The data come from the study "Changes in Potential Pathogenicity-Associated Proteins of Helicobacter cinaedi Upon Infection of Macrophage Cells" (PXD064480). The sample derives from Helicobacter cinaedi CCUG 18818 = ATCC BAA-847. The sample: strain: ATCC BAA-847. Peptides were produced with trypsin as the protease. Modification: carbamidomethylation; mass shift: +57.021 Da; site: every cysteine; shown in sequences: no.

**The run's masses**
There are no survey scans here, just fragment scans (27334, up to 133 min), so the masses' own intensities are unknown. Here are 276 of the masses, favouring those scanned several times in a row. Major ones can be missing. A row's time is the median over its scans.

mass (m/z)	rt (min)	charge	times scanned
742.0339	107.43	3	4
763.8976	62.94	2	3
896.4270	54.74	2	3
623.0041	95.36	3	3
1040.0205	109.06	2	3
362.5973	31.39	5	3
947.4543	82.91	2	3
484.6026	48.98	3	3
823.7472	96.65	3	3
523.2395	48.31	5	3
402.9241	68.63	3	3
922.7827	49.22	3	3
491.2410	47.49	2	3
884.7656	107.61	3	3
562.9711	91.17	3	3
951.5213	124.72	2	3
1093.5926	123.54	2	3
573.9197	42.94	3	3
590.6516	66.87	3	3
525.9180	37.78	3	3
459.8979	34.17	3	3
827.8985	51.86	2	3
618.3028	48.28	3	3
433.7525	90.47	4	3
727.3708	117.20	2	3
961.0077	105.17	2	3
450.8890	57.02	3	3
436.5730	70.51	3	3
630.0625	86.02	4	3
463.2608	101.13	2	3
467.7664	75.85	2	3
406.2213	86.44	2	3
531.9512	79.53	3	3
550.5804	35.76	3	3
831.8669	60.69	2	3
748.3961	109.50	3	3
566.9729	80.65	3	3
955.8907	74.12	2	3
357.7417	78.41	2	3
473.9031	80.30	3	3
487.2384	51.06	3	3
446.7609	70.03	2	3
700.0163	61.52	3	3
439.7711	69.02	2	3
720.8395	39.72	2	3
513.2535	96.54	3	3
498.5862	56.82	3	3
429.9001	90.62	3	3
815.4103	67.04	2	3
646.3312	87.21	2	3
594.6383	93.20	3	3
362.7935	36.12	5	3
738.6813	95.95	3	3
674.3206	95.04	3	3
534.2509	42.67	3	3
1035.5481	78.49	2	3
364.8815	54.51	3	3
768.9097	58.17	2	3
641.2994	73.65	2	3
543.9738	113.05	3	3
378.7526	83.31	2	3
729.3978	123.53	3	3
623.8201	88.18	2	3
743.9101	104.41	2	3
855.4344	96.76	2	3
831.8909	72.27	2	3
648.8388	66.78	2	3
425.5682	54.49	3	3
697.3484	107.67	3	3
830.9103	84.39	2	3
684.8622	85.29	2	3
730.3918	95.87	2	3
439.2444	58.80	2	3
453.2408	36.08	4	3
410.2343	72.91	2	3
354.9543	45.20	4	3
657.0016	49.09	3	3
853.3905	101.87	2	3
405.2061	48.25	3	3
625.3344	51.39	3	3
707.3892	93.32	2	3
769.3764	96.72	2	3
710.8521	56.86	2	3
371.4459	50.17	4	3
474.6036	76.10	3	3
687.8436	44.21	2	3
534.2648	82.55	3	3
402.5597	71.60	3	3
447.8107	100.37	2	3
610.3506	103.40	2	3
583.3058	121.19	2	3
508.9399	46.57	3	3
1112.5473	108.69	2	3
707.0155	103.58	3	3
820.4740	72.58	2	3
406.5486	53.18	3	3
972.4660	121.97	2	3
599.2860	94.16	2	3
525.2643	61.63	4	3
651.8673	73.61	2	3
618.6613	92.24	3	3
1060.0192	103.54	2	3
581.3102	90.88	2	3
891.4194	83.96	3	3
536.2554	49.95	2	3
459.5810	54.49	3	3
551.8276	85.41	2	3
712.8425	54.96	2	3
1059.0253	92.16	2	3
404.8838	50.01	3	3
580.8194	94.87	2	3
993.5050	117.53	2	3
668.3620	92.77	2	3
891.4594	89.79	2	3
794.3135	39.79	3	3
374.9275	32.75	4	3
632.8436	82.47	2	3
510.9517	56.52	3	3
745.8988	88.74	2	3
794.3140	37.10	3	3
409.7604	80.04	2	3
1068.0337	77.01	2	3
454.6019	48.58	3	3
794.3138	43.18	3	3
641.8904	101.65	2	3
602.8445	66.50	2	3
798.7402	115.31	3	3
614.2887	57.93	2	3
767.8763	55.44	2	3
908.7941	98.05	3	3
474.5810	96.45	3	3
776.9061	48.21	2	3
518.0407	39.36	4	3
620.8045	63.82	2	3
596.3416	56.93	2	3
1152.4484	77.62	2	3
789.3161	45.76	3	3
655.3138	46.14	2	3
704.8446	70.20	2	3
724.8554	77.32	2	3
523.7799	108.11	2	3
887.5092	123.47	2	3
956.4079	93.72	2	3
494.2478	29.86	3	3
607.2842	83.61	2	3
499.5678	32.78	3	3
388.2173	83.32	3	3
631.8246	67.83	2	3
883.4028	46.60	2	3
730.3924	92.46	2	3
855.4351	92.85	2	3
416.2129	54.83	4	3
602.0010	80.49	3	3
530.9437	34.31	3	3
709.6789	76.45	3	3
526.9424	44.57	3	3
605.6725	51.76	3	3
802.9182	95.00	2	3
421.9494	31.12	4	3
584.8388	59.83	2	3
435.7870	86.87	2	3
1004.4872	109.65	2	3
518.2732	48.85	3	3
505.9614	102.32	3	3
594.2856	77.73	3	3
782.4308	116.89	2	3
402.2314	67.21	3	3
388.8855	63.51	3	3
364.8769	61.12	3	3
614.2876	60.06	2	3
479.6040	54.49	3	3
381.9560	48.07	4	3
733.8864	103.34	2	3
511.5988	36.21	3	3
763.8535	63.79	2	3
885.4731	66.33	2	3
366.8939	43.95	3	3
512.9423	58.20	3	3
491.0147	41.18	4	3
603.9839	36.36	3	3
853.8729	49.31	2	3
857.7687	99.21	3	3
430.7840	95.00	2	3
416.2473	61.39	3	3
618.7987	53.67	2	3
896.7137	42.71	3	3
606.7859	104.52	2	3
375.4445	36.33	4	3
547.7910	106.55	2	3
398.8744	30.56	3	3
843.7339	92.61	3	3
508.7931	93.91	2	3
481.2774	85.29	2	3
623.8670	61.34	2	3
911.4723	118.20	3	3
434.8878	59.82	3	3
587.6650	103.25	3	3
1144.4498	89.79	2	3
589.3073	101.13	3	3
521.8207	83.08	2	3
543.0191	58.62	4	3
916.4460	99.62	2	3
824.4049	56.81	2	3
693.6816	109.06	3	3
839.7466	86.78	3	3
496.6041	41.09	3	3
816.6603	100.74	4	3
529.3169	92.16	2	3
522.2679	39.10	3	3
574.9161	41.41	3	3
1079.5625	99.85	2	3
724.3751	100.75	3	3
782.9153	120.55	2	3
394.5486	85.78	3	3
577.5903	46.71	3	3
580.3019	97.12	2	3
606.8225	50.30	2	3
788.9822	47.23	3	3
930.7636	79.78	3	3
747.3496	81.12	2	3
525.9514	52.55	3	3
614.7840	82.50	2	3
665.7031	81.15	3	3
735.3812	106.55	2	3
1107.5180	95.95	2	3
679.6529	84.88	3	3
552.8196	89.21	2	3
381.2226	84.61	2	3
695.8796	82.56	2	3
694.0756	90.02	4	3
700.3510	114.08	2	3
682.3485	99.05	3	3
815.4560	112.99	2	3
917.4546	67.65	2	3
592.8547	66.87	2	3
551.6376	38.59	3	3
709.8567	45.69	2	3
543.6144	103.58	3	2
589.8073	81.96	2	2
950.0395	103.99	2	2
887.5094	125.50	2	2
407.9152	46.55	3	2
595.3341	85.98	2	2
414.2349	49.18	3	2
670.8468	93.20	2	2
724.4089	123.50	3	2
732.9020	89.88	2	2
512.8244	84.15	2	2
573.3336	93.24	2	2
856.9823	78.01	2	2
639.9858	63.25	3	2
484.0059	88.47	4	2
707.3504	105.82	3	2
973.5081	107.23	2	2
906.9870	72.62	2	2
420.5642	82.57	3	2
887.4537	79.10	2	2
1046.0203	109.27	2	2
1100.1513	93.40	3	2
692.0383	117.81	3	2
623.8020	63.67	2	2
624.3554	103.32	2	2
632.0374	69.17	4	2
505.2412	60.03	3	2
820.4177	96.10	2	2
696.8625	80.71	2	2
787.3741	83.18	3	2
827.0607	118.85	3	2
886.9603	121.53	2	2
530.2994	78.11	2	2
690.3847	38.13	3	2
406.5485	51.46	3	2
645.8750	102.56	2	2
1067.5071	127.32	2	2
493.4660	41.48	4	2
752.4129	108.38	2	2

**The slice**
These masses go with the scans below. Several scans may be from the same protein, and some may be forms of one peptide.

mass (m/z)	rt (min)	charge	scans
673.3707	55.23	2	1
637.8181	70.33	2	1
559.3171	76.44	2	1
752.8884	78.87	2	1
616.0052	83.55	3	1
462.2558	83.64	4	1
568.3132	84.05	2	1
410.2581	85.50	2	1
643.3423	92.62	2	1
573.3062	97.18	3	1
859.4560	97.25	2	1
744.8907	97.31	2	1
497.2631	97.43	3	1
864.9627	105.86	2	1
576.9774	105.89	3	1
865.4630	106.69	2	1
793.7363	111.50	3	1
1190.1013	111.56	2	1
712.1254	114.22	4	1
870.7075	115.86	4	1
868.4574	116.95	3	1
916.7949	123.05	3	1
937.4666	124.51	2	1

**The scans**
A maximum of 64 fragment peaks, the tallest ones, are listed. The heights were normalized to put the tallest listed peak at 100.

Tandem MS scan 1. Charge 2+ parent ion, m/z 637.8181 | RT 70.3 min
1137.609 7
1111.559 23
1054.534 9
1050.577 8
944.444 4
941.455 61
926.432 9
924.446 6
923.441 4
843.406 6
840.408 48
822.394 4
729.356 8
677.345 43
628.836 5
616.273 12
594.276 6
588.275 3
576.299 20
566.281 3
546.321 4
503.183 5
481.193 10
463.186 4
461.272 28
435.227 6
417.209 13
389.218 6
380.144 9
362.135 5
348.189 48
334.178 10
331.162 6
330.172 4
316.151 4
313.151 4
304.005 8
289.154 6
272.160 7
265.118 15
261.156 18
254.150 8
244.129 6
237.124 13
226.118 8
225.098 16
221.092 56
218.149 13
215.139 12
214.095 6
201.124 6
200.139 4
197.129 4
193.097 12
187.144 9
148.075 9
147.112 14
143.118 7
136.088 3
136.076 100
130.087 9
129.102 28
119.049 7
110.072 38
Explained peaks: y1-H2O at 129.102, y1-NH3 at 130.087, Imm-Y at 136.076, y1 at 147.112, internal LT-CO at 187.144, a2 at 193.097, internal LT-H2O at 197.129, internal IS at 201.124, internal LT at 215.139, b2 at 221.092, internal TY-CO at 237.124, y2-NH3 at 244.129, internal GLT-H2O at 254.150, y2 at 261.156, internal TY at 265.118, internal GLT at 272.160, internal DIS at 316.151, y3-H2O at 330.172, y3-NH3 at 331.162, b3 at 334.178, y3 at 348.189, internal YTD-H2O at 362.135, internal YTD at 380.144, b4-H2O at 417.209, b4 at 435.227, y4 at 461.272, internal TYTD at 481.193, y5 at 576.299, y6 at 677.345, y7-H2O at 822.394, y7 at 840.408, y8-H2O at 923.441, y8 at 941.455, y9 at 1054.534, y10 at 1111.559
Leading candidate: YGLTYTDISNK
Confidence: firm
Probably co-isolated: HSYDIINTIAK/2 at m/z 637.84, with y2 at 218.149, b2 at 225.098, y5 at 546.321, b5 at 616.273, b6 at 729.356, b8 at 944.444, y9 at 1050.577, y10 at 1137.609

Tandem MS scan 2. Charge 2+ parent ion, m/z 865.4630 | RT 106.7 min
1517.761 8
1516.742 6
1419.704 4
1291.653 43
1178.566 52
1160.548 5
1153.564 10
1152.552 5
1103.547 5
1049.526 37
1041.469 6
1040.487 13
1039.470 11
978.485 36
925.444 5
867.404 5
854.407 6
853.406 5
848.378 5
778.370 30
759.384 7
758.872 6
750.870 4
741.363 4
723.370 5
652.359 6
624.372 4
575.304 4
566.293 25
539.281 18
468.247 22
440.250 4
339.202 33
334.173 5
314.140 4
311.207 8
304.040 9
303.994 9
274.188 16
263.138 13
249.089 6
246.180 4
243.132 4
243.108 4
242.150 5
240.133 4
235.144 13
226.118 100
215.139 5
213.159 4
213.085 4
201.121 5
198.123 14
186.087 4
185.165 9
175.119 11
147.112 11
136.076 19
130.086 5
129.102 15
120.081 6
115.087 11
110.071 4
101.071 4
Explained peaks: Imm-Q at 101.071, Imm-Y at 136.076, y1 at 175.119, a2 at 185.165, internal PQ-CO at 198.123, internal IS at 201.121, internal PD at 213.085, b2 at 213.159, internal IE-CO at 215.139, internal PQ at 226.118, internal QI at 242.150, internal IE at 243.132, y2 at 274.188, internal LPQ at 339.202, internal PQIE at 468.247, internal PQIEA at 539.281, y4 at 566.293, y13 2+ at 758.872, y6 at 778.370, y7-NH3 at 848.378, y8 at 978.485, y9 at 1049.526, y10-H2O at 1160.548, y10 at 1178.566, y11 at 1291.653, y12 at 1419.704, y13 at 1516.742
Leading candidate: VLPQIEAISPDYEVR as its M+1 isotope
Confidence: firm

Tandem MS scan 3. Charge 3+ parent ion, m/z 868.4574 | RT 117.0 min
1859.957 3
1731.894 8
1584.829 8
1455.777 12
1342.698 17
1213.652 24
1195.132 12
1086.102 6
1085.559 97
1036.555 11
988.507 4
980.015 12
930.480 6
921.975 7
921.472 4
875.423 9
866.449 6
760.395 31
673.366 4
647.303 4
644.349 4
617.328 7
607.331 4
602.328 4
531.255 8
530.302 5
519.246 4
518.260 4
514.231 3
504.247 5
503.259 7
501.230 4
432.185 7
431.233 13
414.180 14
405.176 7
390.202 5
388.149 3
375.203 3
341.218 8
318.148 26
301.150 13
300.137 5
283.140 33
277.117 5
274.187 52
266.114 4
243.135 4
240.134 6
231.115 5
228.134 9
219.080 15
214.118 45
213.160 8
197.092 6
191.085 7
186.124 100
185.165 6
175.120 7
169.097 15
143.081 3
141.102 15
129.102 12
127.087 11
Explained peaks: y1 at 175.120, internal VI-CO at 185.165, a2 at 186.124, internal SM-CO at 191.085, b2-NH3 at 197.092, internal VI at 213.160, b2 at 214.118, internal SM at 219.080, internal VQ at 228.134, internal MV at 231.115, internal EL at 243.135, y2 at 274.187, internal FE at 277.117, b3-H2O at 283.140, internal VSM-H2O at 300.137, b3 at 301.150, internal VSM at 318.148, internal IVQ at 341.218, internal VQF at 375.203, internal FEL at 390.202, internal QFE at 405.176, b4-H2O at 414.180, internal SMVI at 431.233, b4 at 432.185, y4 at 503.259, internal VQFE at 504.247, b5-NH3 at 514.231, internal QFEL at 518.260, internal FELE at 519.246, b5 at 531.255, y5 at 602.328, y11 2+ at 607.331, b6 at 644.349, y6 at 673.366, y7 at 760.395, y15 2+ at 866.449, y8 at 875.423, y16-H2O 2+ at 921.472, y16-H2O 2+ M+1 at 921.975, y16 2+ at 930.480, y17 2+ at 980.015, y9 at 988.507, y18 2+ at 1036.555, y10 at 1085.559, y19 2+ at 1086.102, y21 2+ at 1195.132, y11 at 1213.652, y12 at 1342.698, y13 at 1455.777, y14 at 1584.829, y15 at 1731.894, y16 at 1859.957
Leading candidate: NVSMVIVQFELEKPLDSAVNDVR as its M+1 isotope
Confidence: firm

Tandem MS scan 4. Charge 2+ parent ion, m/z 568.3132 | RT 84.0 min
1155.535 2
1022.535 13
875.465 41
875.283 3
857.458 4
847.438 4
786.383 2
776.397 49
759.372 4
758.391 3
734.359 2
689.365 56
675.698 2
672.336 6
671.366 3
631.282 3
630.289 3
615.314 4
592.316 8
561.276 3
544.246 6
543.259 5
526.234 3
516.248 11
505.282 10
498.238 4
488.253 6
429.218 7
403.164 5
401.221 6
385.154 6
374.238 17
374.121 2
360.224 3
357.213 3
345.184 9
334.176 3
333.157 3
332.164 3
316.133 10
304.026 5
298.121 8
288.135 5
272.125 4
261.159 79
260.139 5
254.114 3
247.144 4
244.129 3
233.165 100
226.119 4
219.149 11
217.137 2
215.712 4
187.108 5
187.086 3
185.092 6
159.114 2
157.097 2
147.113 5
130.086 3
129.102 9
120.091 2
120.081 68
Explained peaks: Imm-F at 120.081, y1-H2O at 129.102, y1-NH3 at 130.086, y1 at 147.113, internal SP-CO at 157.097, internal VS-CO at 159.114, internal SP at 185.092, internal VS at 187.108, internal FV-CO at 219.149, a2 at 233.165, y2-NH3 at 244.129, internal FV at 247.144, internal SPS-H2O at 254.114, b2 at 261.159, internal SPS at 272.125, internal PSM-H2O at 298.121, internal PSM at 316.133, internal SML at 332.164, internal FVS at 334.176, y6 2+ at 345.184, y3-NH3 at 357.213, b3 at 360.224, y3 at 374.238, internal SPSM at 403.164, internal PSML at 429.218, y4-NH3 at 488.253, y4 at 505.282, internal PSMLN at 543.259, y5 at 592.316, y6-H2O at 671.366, y6-NH3 at 672.336, y6 at 689.365, y7-H2O at 758.391, y7-NH3 at 759.372, y7 at 776.397, b8-H2O at 857.458, b8 at 875.465, y9 at 1022.535
Leading candidate: IFVSPSMLNK
Confidence: firm

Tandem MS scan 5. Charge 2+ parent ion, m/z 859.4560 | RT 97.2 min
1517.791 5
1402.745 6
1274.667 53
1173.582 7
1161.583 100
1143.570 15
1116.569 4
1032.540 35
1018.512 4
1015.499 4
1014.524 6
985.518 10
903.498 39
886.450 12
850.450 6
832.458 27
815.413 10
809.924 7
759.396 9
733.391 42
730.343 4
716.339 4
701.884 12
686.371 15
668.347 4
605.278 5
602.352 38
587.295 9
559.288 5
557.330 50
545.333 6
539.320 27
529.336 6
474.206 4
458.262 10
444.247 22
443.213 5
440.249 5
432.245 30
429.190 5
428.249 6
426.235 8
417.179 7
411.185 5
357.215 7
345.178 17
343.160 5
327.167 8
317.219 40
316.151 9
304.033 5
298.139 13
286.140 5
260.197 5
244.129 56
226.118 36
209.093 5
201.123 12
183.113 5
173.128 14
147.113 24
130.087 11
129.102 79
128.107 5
Explained peaks: y1-H2O at 129.102, y1-NH3 at 130.087, y1 at 147.113, a2 at 173.128, b2-H2O at 183.113, b2 at 201.123, internal DK at 244.129, y2 at 260.197, internal GID at 286.140, b3-H2O at 298.139, b3 at 316.151, y3 at 317.219, internal TDK-H2O at 327.167, internal GIDG at 343.160, internal TDK at 345.178, internal DKI at 357.215, internal MGID at 417.179, b4-H2O at 426.235, y4 at 432.245, internal IEEA at 443.213, b4 at 444.247, internal TDKI at 458.262, a5 at 529.336, b5-H2O at 539.320, y5 at 545.333, b5 at 557.330, b11 2+ at 587.295, y6 at 602.352, b6 at 686.371, y13 2+ at 701.884, y7 at 733.391, y14 2+ at 759.396, y15 2+ at 809.924, b7 at 815.413, y8 at 832.458, precursor-H2O 2+ at 850.450, b8 at 886.450, y9 at 903.498, b9 at 985.518, y10-H2O at 1014.524, y10 at 1032.540, b10 at 1116.569, y11-H2O at 1143.570, y11 at 1161.583, b11 at 1173.582, y12 at 1274.667, y14 at 1517.791
Leading candidate: VTDKIEEAVMGIDGIK
Confidence: firm

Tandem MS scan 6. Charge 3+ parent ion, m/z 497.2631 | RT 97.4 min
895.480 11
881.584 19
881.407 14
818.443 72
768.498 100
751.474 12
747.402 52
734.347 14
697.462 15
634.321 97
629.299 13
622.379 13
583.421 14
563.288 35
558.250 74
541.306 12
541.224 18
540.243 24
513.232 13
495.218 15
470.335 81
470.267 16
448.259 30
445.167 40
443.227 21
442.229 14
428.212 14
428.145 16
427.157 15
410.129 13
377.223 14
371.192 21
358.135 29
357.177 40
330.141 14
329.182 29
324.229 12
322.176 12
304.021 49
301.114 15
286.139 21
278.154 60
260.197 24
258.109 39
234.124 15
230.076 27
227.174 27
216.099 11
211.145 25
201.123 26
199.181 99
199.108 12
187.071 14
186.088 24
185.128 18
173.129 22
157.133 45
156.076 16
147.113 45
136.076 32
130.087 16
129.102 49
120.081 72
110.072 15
Explained peaks: y1-H2O at 129.102, y1-NH3 at 130.087, y1 at 147.113, a2 at 173.129, b2 at 201.123, internal SGA at 216.099, internal ADA at 258.109, y2 at 278.154, internal DAV at 286.139, internal AND at 301.114, b4 at 329.182, internal SGAN at 330.141, internal ADAV at 357.177, internal GAND at 358.135, internal AIAD at 371.192, y3 at 377.223, b5 at 443.227, y4 at 448.259, b6-H2O at 540.243, b6-NH3 at 541.224, b6 at 558.250, y5 at 563.288, y6 at 634.321, y7 at 747.402, y8 at 818.443
Leading candidate: ISGANDIAIADAVMK as its M+1 isotope
Confidence: firm

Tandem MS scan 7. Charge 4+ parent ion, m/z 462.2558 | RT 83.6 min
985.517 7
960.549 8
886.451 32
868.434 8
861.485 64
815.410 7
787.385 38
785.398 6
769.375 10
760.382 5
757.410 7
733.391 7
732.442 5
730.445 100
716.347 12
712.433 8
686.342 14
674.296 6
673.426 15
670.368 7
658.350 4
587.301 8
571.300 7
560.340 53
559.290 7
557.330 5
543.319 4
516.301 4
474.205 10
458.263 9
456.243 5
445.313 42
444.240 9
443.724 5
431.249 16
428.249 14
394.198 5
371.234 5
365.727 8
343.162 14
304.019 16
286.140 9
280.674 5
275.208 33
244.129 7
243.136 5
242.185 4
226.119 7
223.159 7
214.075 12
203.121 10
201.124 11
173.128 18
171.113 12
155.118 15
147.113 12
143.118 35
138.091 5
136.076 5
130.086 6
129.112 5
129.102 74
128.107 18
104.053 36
Compared with scan 5, this peptide measures about 128.10 Da heavier. Recurring here: scan 5's b2, b4, b5, b7, b8, b9, b11 2+ and y1. Moved by the same mass: that scan's y3 to 445.313 (y4 here), y4 to 560.340 (y5 here), y5 to 673.426 (y6 here), y6 to 730.445 (y7 here), y7 to 861.485 (y8 here).
Explained peaks: Imm-M at 104.053, y1-H2O at 129.102, y1-NH3 at 130.086, internal AV-CO at 143.118, y1 at 147.113, internal AV at 171.113, a2 at 173.128, b2 at 201.124, y4 2+ at 223.159, internal KI at 242.185, internal IE at 243.136, internal DK at 244.129, y2 at 275.208, y5 2+ at 280.674, internal GID at 286.140, internal GIDG at 343.162, y7 2+ at 365.727, y8 2+ at 431.249, b8 2+ at 443.724, b4 at 444.240, y4 at 445.313, internal TDKI at 458.263, y10 2+ at 516.301, y5-NH3 at 543.319, b5 at 557.330, y5 at 560.340, b11 2+ at 587.301, y6 at 673.426, y7-H2O at 712.433, y7 at 730.445, y14-NH3 2+ at 757.410, b7 at 815.410, y8 at 861.485, b8-H2O at 868.434, b8 at 886.451, y9 at 960.549, b9 at 985.517
Leading candidate: VTDKIEEAVMGIDGIKK
Confidence: firm

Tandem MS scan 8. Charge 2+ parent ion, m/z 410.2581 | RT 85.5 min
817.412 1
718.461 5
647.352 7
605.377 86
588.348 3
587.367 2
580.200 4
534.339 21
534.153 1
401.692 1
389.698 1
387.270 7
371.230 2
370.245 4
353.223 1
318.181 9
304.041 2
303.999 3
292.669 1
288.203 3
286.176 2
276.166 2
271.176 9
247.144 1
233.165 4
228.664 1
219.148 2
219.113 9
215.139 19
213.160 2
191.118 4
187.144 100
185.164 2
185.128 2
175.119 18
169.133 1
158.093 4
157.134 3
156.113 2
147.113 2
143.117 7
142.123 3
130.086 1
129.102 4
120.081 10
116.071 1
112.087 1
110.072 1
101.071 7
Explained peaks: Imm-R-NH3 at 112.087, Imm-F at 120.081, internal LA-CO at 157.134, y1-NH3 at 158.093, y1 at 175.119, internal LA at 185.128, internal VL-CO at 185.164, a2 at 187.144, internal AF-CO at 191.118, internal VL at 213.160, b2 at 215.139, internal AF at 219.113, internal FV-CO at 219.148, internal FV at 247.144, y2-NH3 at 271.176, b3 at 286.176, y2 at 288.203, internal AFV at 318.181, y3-NH3 at 370.245, y3 at 387.270, y4 at 534.339, y5-NH3 at 588.348, y5 at 605.377, y6 at 718.461
Leading candidate: TLAFVLR
Confidence: firm

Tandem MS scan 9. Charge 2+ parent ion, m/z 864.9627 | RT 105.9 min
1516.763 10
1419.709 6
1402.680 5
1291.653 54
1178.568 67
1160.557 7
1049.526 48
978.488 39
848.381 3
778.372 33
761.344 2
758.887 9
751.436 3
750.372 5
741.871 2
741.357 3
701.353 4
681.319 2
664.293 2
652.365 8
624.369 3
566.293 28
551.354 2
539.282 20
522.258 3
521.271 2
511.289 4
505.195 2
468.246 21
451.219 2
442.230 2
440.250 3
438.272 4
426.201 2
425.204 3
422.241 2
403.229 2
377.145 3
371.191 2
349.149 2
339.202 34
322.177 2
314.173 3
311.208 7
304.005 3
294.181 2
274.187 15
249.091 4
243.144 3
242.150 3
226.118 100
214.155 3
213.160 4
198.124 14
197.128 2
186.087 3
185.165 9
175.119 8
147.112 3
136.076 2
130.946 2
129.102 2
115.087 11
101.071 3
Explained peaks: Imm-Q at 101.071, Imm-Y at 136.076, y1 at 175.119, a2 at 185.165, internal PQ-CO at 198.124, b2 at 213.160, internal QI-CO at 214.155, internal PQ at 226.118, internal QI at 242.150, y2 at 274.187, internal IEA at 314.173, internal LPQ at 339.202, internal QIE at 371.191, y3 at 403.229, b4 at 438.272, internal QIEA at 442.230, internal PQIE at 468.246, internal PDYE at 505.195, internal PQIEA at 539.282, b5 at 551.354, y4 at 566.293, internal PQIEAI at 652.365, y5-NH3 at 664.293, y5 at 681.319, y12-H2O 2+ at 701.353, y13-NH3 2+ at 750.372, b7 at 751.436, y13 2+ at 758.887, y6-NH3 at 761.344, y6 at 778.372, y7-NH3 at 848.381, y8 at 978.488, y9 at 1049.526, y10-H2O at 1160.557, y10 at 1178.568, y11 at 1291.653, y12-NH3 at 1402.680, y12 at 1419.709, y13 at 1516.763
Leading candidate: VLPQIEAISPDYEVR
Confidence: firm

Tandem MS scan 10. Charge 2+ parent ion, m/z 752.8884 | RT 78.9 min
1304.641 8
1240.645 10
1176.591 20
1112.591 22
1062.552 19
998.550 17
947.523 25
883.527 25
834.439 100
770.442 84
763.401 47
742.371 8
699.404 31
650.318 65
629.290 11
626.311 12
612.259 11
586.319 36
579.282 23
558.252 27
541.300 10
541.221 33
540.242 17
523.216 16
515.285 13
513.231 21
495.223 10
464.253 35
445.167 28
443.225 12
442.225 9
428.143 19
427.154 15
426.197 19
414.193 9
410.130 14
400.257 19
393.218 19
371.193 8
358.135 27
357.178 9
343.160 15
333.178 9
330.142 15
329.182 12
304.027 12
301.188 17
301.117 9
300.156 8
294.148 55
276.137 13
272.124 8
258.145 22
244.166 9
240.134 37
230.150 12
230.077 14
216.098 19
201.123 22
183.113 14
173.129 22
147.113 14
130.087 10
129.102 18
Explained peaks: y1-H2O at 129.102, y1-NH3 at 130.087, y1 at 147.113, a2 at 173.129, b2-H2O at 183.113, b2 at 201.123, internal SGA at 216.098, internal ND at 230.077, a3 at 230.150, b3-H2O at 240.134, b3 at 258.145, y2-H2O at 276.137, y2 at 294.148, internal DIA at 300.156, internal AND at 301.117, a4 at 301.188, b4 at 329.182, internal SGAN at 330.142, internal NDI at 343.160, internal ADAV at 357.178, internal GAND at 358.135, internal AIAD at 371.193, y3 at 393.218, y4-CH4SO at 400.257, b5-NH3 at 426.197, b5 at 443.225, y4 at 464.253, y5-CH4SO at 515.285, b6-H2O at 540.242, b6-NH3 at 541.221, b6 at 558.252, y5 at 579.282, y6-CH4SO at 586.319, y6 at 650.318, y7-CH4SO at 699.404, b8 at 742.371, y7 at 763.401, y8-CH4SO at 770.442, y8 at 834.439, y9-CH4SO at 883.527, y9 at 947.523, y10-CH4SO at 998.550, y10 at 1062.552, y11-CH4SO at 1112.591, y11 at 1176.591, y13-CH4SO at 1240.645, y13 at 1304.641
Leading candidate: ISGANDIAIADAVM[+15.9949]K
Confidence: firm

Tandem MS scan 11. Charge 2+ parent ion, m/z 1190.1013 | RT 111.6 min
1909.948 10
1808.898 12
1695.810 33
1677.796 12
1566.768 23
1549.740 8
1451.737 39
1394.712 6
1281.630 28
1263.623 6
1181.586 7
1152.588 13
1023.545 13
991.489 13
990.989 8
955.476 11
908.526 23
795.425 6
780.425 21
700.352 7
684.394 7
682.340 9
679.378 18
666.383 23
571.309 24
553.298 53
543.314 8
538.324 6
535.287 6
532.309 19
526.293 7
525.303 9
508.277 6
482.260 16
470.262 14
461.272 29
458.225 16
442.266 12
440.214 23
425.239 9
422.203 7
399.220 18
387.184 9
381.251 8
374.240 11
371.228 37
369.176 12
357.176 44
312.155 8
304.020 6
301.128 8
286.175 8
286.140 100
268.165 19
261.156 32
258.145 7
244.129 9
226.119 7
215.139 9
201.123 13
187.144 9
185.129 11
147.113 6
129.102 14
Explained peaks: y1-H2O at 129.102, y1 at 147.113, internal IA at 185.129, internal TI-CO at 187.144, internal SL at 201.123, internal TI at 215.139, y2-NH3 at 244.129, a3 at 258.145, y2 at 261.156, internal IAT-H2O at 268.165, b3 at 286.140, internal IAT at 286.175, internal GDIA at 357.176, a4 at 371.228, y3 at 374.240, b4 at 399.220, a5 at 442.266, y4 at 461.272, b5 at 470.262, y5 at 532.309, a6 at 543.314, b6-H2O at 553.298, b6 at 571.309, b7-H2O at 666.383, y6 at 679.378, b7 at 684.394, y7 at 780.425, b8-H2O at 795.425, y8 at 908.526, y17 2+ at 955.476, y18 2+ at 990.989, y18 2+ M+1 at 991.489, y9 at 1023.545, y10 at 1152.588, precursor-NH3 2+ at 1181.586, y11-H2O at 1263.623, y11 at 1281.630, y12 at 1394.712, y13 at 1451.737, y14-NH3 at 1549.740, y14 at 1566.768, y15-H2O at 1677.796, y15 at 1695.810, y16 at 1808.898, y17 at 1909.948
Leading candidate: LGDIATIEDGIEEDKTFASLNK
Confidence: firm

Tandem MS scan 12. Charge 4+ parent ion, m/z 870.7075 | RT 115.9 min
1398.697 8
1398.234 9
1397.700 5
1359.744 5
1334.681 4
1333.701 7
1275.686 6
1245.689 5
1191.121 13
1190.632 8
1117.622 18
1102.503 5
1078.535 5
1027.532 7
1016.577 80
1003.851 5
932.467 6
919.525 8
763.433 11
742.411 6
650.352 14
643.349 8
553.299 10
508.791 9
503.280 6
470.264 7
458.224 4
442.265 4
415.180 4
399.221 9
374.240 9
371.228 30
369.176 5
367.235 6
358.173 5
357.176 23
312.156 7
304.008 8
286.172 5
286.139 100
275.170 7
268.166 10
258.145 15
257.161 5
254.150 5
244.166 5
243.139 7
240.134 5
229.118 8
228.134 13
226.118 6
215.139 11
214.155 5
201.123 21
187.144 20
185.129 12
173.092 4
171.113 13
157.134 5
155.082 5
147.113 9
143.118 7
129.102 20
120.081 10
Explained peaks: Imm-F at 120.081, y1-H2O at 129.102, a2 at 143.118, y1 at 147.113, internal PG at 155.082, internal IA-CO at 157.134, b2 at 171.113, internal AT at 173.092, internal IA at 185.129, internal TI-CO at 187.144, internal SL at 201.123, internal TI at 215.139, internal LN at 228.134, internal DI at 229.118, y4-H2O 2+ at 243.139, internal PGV at 254.150, y2-H2O at 257.161, a3 at 258.145, y2 at 275.170, b3 at 286.139, internal EVQ at 357.176, internal PGVI at 367.235, a4 at 371.228, y3 at 374.240, b4 at 399.221, internal IEDG at 415.180, a5 at 442.265, b5 at 470.264, y4 at 503.280, y9 2+ at 508.791, b6-H2O at 553.299, internal PGVIFE at 643.349, y5 at 650.352, y6 at 763.433, y8 at 919.525, y9 at 1016.577, y10 at 1117.622, y21 2+ at 1190.632, y23 2+ at 1275.686, y12 at 1359.744, y25 2+ at 1397.700
Leading candidate: LGDIATIEDGIEEDKTFASLNKTPGVIFEVQK as its M+2 isotope
Confidence: firm

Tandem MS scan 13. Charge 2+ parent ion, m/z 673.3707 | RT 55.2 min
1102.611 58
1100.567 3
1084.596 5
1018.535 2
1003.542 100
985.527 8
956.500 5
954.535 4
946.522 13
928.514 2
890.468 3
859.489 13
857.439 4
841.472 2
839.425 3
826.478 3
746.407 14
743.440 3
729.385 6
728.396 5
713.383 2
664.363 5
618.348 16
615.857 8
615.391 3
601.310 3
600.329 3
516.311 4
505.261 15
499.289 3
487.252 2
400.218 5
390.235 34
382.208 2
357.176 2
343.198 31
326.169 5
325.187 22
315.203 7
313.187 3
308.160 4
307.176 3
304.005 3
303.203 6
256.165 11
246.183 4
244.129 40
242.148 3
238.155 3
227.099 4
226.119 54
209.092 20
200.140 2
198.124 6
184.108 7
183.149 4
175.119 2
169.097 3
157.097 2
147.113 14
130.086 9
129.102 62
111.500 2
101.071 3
Explained peaks: Imm-Q at 101.071, y1-H2O at 129.102, y1-NH3 at 130.086, y1 at 147.113, internal VG at 157.097, b2-H2O at 226.119, internal LQ at 242.148, b2 at 244.129, y2 at 246.183, y3 at 303.203, a3 at 315.203, b3-H2O at 325.187, b3-NH3 at 326.169, b3 at 343.198, internal QLD at 357.176, b4-H2O at 382.208, y4 at 390.235, b4 at 400.218, b5 at 487.252, y5 at 505.261, y12 2+ at 615.857, y6 at 618.348, precursor-H2O 2+ at 664.363, b7 at 728.396, y7-NH3 at 729.385, y7 at 746.407, b8 at 841.472, y8 at 859.489, y9-H2O at 928.514, y9 at 946.522, b9 at 956.500, y10-H2O at 985.527, y10 at 1003.542, y11-H2O at 1084.596, b11 at 1100.567, y11 at 1102.611
Leading candidate: DKVGSLQLDSGVK
Confidence: firm

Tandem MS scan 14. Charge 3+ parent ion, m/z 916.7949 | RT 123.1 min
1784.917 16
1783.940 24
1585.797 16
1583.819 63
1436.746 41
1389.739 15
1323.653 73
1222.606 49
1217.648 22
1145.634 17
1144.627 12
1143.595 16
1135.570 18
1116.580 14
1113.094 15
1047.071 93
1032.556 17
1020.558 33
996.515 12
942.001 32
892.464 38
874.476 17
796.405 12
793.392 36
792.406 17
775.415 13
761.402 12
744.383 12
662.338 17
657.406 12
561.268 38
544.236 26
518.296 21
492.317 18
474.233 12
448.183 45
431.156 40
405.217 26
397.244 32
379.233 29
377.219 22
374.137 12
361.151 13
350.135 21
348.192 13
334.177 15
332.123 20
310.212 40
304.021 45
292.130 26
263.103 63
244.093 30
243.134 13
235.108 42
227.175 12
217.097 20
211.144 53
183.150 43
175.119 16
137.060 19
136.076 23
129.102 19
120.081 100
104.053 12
Explained peaks: Imm-M at 104.053, Imm-F at 120.081, y1 at 175.119, internal PI-CO at 183.150, internal PI at 211.144, a2 at 235.108, internal EL at 243.134, b2 at 263.103, internal PIV at 310.212, b3-H2O at 332.123, internal SIF at 348.192, b3 at 350.135, internal PIVS at 397.244, y12 2+ at 662.338, y14 2+ at 792.406, y7 at 793.392, y8 at 892.464, y17 2+ at 942.001, y9 at 1020.558, y19 2+ at 1047.071, y10 at 1135.570, y11 at 1222.606, y12 at 1323.653, y13 at 1436.746, y14 at 1583.819, y16 at 1783.940
Leading candidate: FDSSSMPIVSIFLTSDKVSSAELMR as its M+1 isotope
Confidence: firm

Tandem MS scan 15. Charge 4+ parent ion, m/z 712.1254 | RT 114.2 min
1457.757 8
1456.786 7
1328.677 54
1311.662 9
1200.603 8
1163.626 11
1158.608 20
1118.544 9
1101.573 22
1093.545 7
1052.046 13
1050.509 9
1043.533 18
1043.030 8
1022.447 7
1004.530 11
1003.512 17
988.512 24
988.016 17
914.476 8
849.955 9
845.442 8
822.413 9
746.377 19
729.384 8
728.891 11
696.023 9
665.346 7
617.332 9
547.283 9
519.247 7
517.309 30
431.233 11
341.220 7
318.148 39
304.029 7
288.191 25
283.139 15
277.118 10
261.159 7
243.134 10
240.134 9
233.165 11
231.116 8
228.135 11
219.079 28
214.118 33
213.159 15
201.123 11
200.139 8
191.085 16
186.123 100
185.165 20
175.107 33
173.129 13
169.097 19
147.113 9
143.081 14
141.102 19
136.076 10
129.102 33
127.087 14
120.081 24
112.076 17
Explained peaks: Imm-F at 120.081, y1-H2O at 129.102, y1 at 147.113, internal VI-CO at 185.165, a2 at 186.123, internal SM-CO at 191.085, internal VQ-CO at 200.139, internal VI at 213.159, b2 at 214.118, internal SM at 219.079, internal VQ at 228.135, internal MV at 231.116, internal EL at 243.134, internal FE at 277.118, b3-H2O at 283.139, internal VSM at 318.148, internal IVQ at 341.220, internal SMVI at 431.233, y4 at 517.309, internal FELE at 519.247, y13 2+ at 728.891, y6 at 746.377, y7 at 845.442, y15 2+ at 849.955, y16 2+ at 914.476, y17 2+ at 988.016, y17 2+ M+1 at 988.512, y9 at 1003.512, y18-H2O 2+ at 1043.030, y18-NH3 2+ at 1043.533, y18 2+ at 1052.046, y19 2+ at 1101.573, y10 at 1118.544, y12-NH3 at 1311.662, y12 at 1328.677, y13 at 1456.786
Leading candidate: NVSMVIVQFELEKPLDSAVNDVRDK
Confidence: firm

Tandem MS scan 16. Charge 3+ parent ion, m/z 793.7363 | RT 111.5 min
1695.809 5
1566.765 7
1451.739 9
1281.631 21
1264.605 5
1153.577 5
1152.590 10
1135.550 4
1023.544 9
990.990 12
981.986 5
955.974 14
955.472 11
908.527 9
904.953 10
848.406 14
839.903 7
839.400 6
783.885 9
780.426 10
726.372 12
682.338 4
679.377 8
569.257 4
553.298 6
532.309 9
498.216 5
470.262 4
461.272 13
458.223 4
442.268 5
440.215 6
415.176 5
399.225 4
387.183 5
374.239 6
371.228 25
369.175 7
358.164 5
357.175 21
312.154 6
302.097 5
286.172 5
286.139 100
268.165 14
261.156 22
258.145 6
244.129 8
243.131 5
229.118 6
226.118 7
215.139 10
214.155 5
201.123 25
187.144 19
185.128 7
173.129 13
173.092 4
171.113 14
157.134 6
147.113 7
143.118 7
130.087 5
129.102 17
The same neutral mass as scan 11, in a different charge state and at about the same time. The peaks in common include that scan's y9, y10, y11, y13, y14, y15, y17 2+ and y18 2+.
Explained peaks: y1-H2O at 129.102, y1-NH3 at 130.087, a2 at 143.118, y1 at 147.113, internal IA-CO at 157.134, b2 at 171.113, internal AT at 173.092, internal SL-CO at 173.129, internal IA at 185.128, internal TI-CO at 187.144, internal SL at 201.123, internal TI at 215.139, internal DI at 229.118, y2-NH3 at 244.129, a3 at 258.145, y2 at 261.156, b3 at 286.139, internal EDG at 302.097, internal GDIA at 357.175, a4 at 371.228, y3 at 374.239, b4 at 399.225, a5 at 442.268, y4 at 461.272, b5 at 470.262, y5 at 532.309, b6-H2O at 553.298, y6 at 679.377, y13 2+ at 726.372, y7 at 780.426, y14 2+ at 783.885, y15-H2O 2+ at 839.400, y15-H2O 2+ M+1 at 839.903, y15 2+ at 848.406, y16 2+ at 904.953, y8 at 908.527, y17 2+ at 955.472, y17 2+ M+1 at 955.974, y18-H2O 2+ at 981.986, y18 2+ at 990.990, y9 at 1023.544, y10 at 1152.590, y11-NH3 at 1264.605, y11 at 1281.631, y13 at 1451.739, y14 at 1566.765, y15 at 1695.809
Leading candidate: LGDIATIEDGIEEDKTFASLNK
Confidence: firm

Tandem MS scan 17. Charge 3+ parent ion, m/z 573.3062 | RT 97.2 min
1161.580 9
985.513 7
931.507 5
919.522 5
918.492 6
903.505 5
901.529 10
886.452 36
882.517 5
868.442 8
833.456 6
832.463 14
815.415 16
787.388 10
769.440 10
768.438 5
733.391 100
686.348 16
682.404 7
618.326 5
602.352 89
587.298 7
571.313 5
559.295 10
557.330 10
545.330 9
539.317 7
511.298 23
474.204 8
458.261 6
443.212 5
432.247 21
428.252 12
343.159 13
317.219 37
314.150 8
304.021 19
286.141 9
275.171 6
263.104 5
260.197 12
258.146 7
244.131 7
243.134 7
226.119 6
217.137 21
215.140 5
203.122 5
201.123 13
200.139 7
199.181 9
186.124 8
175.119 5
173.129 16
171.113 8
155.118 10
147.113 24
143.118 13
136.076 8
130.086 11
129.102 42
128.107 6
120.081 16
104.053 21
The same neutral mass as scan 5, in a different charge state and at about the same time. Shared peaks include scan 5's y3, y4, y5, y6, y7, y8, y9 and y11.
Explained peaks: Imm-M at 104.053, y1-H2O at 129.102, y1-NH3 at 130.086, internal AV-CO at 143.118, y1 at 147.113, internal AV at 171.113, a2 at 173.129, b2 at 201.123, internal IE-CO at 215.140, internal IE at 243.134, internal DK at 244.131, y2 at 260.197, internal GID at 286.141, y3 at 317.219, internal GIDG at 343.159, y4 at 432.247, internal IEEA at 443.212, internal TDKI at 458.261, b5-H2O at 539.317, y5 at 545.330, b5 at 557.330, b11 2+ at 587.298, y6 at 602.352, y7 at 733.391, b7 at 815.415, y8 at 832.463, b8-H2O at 868.442, b8 at 886.452, y9 at 903.505, b9 at 985.513, y11 at 1161.580
Leading candidate: VTDKIEEAVMGIDGIK
Confidence: firm

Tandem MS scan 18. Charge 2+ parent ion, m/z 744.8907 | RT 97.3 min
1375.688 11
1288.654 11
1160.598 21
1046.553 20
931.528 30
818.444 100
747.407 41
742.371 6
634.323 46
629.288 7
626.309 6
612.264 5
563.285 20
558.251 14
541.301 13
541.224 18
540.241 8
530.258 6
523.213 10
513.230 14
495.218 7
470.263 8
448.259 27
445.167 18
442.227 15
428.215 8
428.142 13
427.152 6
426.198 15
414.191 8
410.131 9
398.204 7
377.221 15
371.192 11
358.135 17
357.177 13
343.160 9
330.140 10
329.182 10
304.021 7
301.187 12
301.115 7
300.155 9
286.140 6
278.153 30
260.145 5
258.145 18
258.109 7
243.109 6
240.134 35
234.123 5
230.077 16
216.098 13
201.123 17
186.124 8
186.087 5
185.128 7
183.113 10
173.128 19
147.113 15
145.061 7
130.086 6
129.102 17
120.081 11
Relative to scan 10, this peptide measures about 16.00 Da lighter. Recurring here: that scan's b2, b3, b4, b6, b8 and y1. Shifted by that mass: that scan's y2 to 278.153, y3 to 377.221, y4 to 448.259, y5 to 563.285, y6 to 634.323.
Explained peaks: y1-H2O at 129.102, y1-NH3 at 130.086, internal SG at 145.061, y1 at 147.113, a2 at 173.128, b2-H2O at 183.113, internal IA at 185.128, internal AN at 186.087, b2 at 201.123, internal SGA at 216.098, internal ND at 230.077, b3-H2O at 240.134, internal GAN at 243.109, internal ADA at 258.109, b3 at 258.145, y2-H2O at 260.145, y2 at 278.153, internal DAV at 286.140, internal DIA at 300.155, internal AND at 301.115, a4 at 301.187, b4 at 329.182, internal SGAN at 330.140, internal NDI at 343.160, internal ADAV at 357.177, internal GAND at 358.135, internal AIAD at 371.192, y3 at 377.221, b5-NH3 at 426.198, y4 at 448.259, a6 at 530.258, b6-H2O at 540.241, b6-NH3 at 541.224, b6 at 558.251, y5 at 563.285, y6 at 634.323, b8 at 742.371, y7 at 747.407, y8 at 818.444, y9 at 931.528, y10 at 1046.553, y11 at 1160.598, y13 at 1288.654, y14 at 1375.688
Leading candidate: ISGANDIAIADAVMK
Confidence: firm

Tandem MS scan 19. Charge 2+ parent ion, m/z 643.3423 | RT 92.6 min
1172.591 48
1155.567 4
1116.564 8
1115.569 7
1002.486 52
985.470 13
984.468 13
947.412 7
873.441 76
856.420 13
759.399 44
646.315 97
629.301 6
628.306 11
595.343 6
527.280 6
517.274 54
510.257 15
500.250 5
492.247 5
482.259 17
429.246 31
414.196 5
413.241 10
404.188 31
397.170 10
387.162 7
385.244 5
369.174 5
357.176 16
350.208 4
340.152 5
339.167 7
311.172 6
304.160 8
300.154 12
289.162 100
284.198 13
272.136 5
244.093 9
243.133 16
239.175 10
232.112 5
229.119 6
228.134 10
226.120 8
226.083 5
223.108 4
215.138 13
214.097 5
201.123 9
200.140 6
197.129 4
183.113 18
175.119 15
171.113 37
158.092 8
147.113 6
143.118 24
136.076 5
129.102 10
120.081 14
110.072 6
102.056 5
Explained peaks: Imm-E at 102.056, a2 at 143.118, y1-NH3 at 158.092, b2 at 171.113, y1 at 175.119, internal NL-CO at 200.140, internal ID-CO at 201.123, internal LE-CO at 215.138, internal EN-H2O at 226.083, internal NL at 228.134, internal ID at 229.119, internal LE at 243.133, internal EN at 244.093, y3-NH3 at 272.136, b3 at 284.198, y3 at 289.162, internal GLE at 300.154, internal LEN-H2O at 339.167, internal LEN at 357.176, a4 at 385.244, y4-NH3 at 387.162, y4 at 404.188, b4 at 413.241, internal GLEN at 414.196, y5-NH3 at 500.250, b5-NH3 at 510.257, y5 at 517.274, b5 at 527.280, y6-H2O at 628.306, y6 at 646.315, y7 at 759.399, y8-NH3 at 856.420, y8 at 873.441, y9-H2O at 984.468, y9-H2O M+1 at 985.470, y9 at 1002.486, y10 at 1115.569, y10 M+1 at 1116.564, y11-NH3 at 1155.567, y11 at 1172.591
Leading candidate: IGLENLEIDGGR
Confidence: firm

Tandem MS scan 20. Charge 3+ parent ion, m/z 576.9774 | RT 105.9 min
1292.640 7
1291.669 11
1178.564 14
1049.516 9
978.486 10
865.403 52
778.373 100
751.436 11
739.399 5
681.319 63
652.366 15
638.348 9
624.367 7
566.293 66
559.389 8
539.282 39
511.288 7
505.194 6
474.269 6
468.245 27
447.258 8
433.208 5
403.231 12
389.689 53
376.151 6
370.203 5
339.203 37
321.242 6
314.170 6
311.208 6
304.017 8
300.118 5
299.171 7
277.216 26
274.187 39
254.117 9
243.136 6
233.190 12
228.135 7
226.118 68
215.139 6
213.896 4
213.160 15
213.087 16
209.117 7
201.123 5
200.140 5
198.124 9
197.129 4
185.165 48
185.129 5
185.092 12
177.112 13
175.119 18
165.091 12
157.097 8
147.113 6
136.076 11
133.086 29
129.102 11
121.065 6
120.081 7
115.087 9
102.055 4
The same neutral mass as scan 9, in a different charge state and at about the same time. Shared peaks include scan 9's y2, y3, y4, y5, y6, y8, y9 and y10.
Explained peaks: Imm-E at 102.055, Imm-Y at 136.076, internal SP-CO at 157.097, y1 at 175.119, internal SP at 185.092, internal AI at 185.129, a2 at 185.165, internal PQ-CO at 198.124, internal IS at 201.123, internal PD at 213.087, b2 at 213.160, internal IE-CO at 215.139, internal PQ at 226.118, internal IE at 243.136, y2 at 274.187, internal SPD at 300.118, internal IEA at 314.170, internal LPQ at 339.203, internal PDY at 376.151, y6 2+ at 389.689, y3 at 403.231, y7 2+ at 433.208, internal PQIE at 468.245, internal PDYE at 505.194, internal PQIEA at 539.282, y4 at 566.293, internal PQIEAI at 652.366, y5 at 681.319, b7 at 751.436, y6 at 778.373, y7 at 865.403, y8 at 978.486, y9 at 1049.516, y10 at 1178.564
Leading candidate: VLPQIEAISPDYEVR
Confidence: firm

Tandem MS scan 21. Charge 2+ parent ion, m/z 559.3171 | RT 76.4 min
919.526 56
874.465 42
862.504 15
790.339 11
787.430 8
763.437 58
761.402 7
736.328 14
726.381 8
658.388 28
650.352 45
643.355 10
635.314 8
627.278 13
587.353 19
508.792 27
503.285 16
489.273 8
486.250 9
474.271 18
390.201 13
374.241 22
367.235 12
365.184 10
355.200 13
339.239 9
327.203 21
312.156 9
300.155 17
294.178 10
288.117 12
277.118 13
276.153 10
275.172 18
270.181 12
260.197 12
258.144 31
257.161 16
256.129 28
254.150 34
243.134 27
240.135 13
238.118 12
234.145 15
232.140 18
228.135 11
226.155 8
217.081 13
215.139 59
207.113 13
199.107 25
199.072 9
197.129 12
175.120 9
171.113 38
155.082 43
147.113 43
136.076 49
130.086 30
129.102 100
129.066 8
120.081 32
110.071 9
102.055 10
Explained peaks: Imm-E at 102.055, Imm-F at 120.081, y1-H2O at 129.102, y1-NH3 at 130.086, y1 at 147.113, a2 at 171.113, b2 at 199.107, a3 at 228.135, b3-H2O at 238.118, internal PGV at 254.150, b3 at 256.129, y2-H2O at 257.161, y2-NH3 at 258.144, internal GVI at 270.181, y2 at 275.172, a4 at 327.203, b4 at 355.200, internal PGVI at 367.235, y3 at 374.241, internal IFE at 390.201, internal VIFE at 489.273, y4 at 503.285, y9 2+ at 508.792, y5 at 650.352, b7-H2O at 726.381, y6 at 763.437, y7 at 862.504, y8 at 919.526
Leading candidate: TPGVIFEVQK
Confidence: firm

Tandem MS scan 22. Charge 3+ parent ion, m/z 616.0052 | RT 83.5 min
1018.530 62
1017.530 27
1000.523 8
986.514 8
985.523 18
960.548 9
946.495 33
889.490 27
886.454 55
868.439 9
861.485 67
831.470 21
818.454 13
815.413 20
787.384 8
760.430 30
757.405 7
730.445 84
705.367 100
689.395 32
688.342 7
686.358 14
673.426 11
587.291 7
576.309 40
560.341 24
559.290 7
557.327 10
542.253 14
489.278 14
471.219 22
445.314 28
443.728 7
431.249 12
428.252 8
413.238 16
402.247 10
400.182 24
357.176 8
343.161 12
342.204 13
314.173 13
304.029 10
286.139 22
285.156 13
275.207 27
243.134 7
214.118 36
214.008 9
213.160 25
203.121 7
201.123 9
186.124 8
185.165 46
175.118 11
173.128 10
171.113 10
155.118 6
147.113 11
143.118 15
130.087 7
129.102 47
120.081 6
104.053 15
The same neutral mass as scan 7, in a different charge state and at about the same time. Shared peaks include scan 7's y2, y4, y5, y6, y7, y8, y8 2+ and y9.
Explained peaks: Imm-M at 104.053, y1-H2O at 129.102, y1-NH3 at 130.087, y1 at 147.113, a2 at 173.128, b2 at 201.123, y2 at 275.207, internal GID at 286.139, internal GIDG at 343.161, y8 2+ at 431.249, b8 2+ at 443.728, y4 at 445.314, b5 at 557.327, y5 at 560.341, b11 2+ at 587.291, y6 at 673.426, y7 at 730.445, y14-NH3 2+ at 757.405, b7 at 815.413, y8 at 861.485, b8-H2O at 868.439, b8 at 886.454, y9 at 960.548, b9 at 985.523
Leading candidate: VTDKIEEAVMGIDGIKK
Confidence: firm
Probably co-isolated: VIEALPNATFR/2 at m/z 615.85, with y1 at 175.118, b2 at 213.160, b3 at 342.204, b4 at 413.238, y6 at 705.367, y7 at 818.454, y8 at 889.490, y9 at 1018.530

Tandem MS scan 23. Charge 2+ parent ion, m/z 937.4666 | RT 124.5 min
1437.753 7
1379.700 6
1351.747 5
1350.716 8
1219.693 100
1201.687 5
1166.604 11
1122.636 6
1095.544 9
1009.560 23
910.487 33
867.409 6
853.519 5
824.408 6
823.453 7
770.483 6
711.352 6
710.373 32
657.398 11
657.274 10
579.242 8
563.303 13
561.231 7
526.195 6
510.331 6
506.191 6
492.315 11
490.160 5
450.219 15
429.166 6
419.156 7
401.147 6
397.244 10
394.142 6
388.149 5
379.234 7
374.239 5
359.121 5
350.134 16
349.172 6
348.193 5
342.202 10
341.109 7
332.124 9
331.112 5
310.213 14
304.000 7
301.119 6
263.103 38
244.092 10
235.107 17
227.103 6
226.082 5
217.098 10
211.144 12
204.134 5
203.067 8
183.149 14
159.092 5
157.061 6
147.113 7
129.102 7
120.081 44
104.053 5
Explained peaks: Imm-M at 104.053, Imm-F at 120.081, y1-H2O at 129.102, y1 at 147.113, internal PI-CO at 183.149, internal DS at 203.067, internal PI at 211.144, a2 at 235.107, b2 at 263.103, internal PIV at 310.213, b3-H2O at 332.124, internal SIF at 348.193, y3 at 349.172, b3 at 350.134, internal PIVS at 397.244, b4-H2O at 419.156, y4 at 450.219, b5-H2O at 506.191, internal PIVSI at 510.331, y5 at 563.303, internal PIVSIF at 657.398, y6 at 710.373, y7 at 823.453, y8 at 910.487, y9 at 1009.560, y10 at 1122.636, y11-H2O at 1201.687, y11 at 1219.693, y13 at 1437.753
Leading candidate: FDSSSMPIVSIFLTSDK
Confidence: firm

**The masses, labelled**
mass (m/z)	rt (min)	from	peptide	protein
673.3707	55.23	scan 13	DKVGSLQLDSGVK	Acriflavine resistance protein (A0AAI8QGE3)
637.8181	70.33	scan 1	YGLTYTDISNK	Acriflavine resistance protein (A0AAI8QGE3)
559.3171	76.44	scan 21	TPGVIFEVQK	Acriflavine resistance protein (A0AAI8QGE3)
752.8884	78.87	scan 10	ISGANDIAIADAVM[+15.9949]K	Acriflavine resistance protein (A0AAI8QGE3)
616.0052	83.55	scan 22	VTDKIEEAVMGIDGIKK	Acriflavine resistance protein (A0AAI8QGE3)
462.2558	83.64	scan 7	VTDKIEEAVMGIDGIKK	Acriflavine resistance protein (A0AAI8QGE3)
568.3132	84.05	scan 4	IFVSPSMLNK	Acriflavine resistance protein (A0AAI8QGE3)
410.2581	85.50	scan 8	TLAFVLR	Acriflavine resistance protein (A0AAI8QGE3)
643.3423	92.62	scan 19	IGLENLEIDGGR	Acriflavine resistance protein (A0AAI8QGE3)
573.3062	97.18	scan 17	VTDKIEEAVMGIDGIK	Acriflavine resistance protein (A0AAI8QGE3)
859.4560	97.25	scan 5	VTDKIEEAVMGIDGIK	Acriflavine resistance protein (A0AAI8QGE3)
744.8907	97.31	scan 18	ISGANDIAIADAVMK	Acriflavine resistance protein (A0AAI8QGE3)
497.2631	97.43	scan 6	ISGANDIAIADAVMK as its M+1 isotope	Acriflavine resistance protein (A0AAI8QGE3)
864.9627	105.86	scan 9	VLPQIEAISPDYEVR	Acriflavine resistance protein (A0AAI8QGE3)
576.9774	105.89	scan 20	VLPQIEAISPDYEVR	Acriflavine resistance protein (A0AAI8QGE3)
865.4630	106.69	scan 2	VLPQIEAISPDYEVR as its M+1 isotope	Acriflavine resistance protein (A0AAI8QGE3)
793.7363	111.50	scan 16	LGDIATIEDGIEEDKTFASLNK	Acriflavine resistance protein (A0AAI8QGE3)
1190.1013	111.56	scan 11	LGDIATIEDGIEEDKTFASLNK	Acriflavine resistance protein (A0AAI8QGE3)
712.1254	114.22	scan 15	NVSMVIVQFELEKPLDSAVNDVRDK	Acriflavine resistance protein (A0AAI8QGE3)
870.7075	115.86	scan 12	LGDIATIEDGIEEDKTFASLNKTPGVIFEVQK as its M+2 isotope	Acriflavine resistance protein (A0AAI8QGE3)
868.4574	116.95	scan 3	NVSMVIVQFELEKPLDSAVNDVR as its M+1 isotope	Acriflavine resistance protein (A0AAI8QGE3)
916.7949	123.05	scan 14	FDSSSMPIVSIFLTSDKVSSAELMR as its M+1 isotope	Acriflavine resistance protein (A0AAI8QGE3)
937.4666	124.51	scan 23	FDSSSMPIVSIFLTSDK	Acriflavine resistance protein (A0AAI8QGE3)

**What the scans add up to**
- Scans 1, 2, 3, 4, 5, 6, 7, 8, 9, 10, 11, 12, 13, 14, 15, 16, 17, 18, 19, 20, 21, 22 and 23: 16 peptides of Acriflavine resistance protein (HCBAA847_0630, A0AAI8QGE3). These scans cover residues 61-77, 85-120, 127-151, 182-214, 247-308 and 505-511 of its 1022 residues.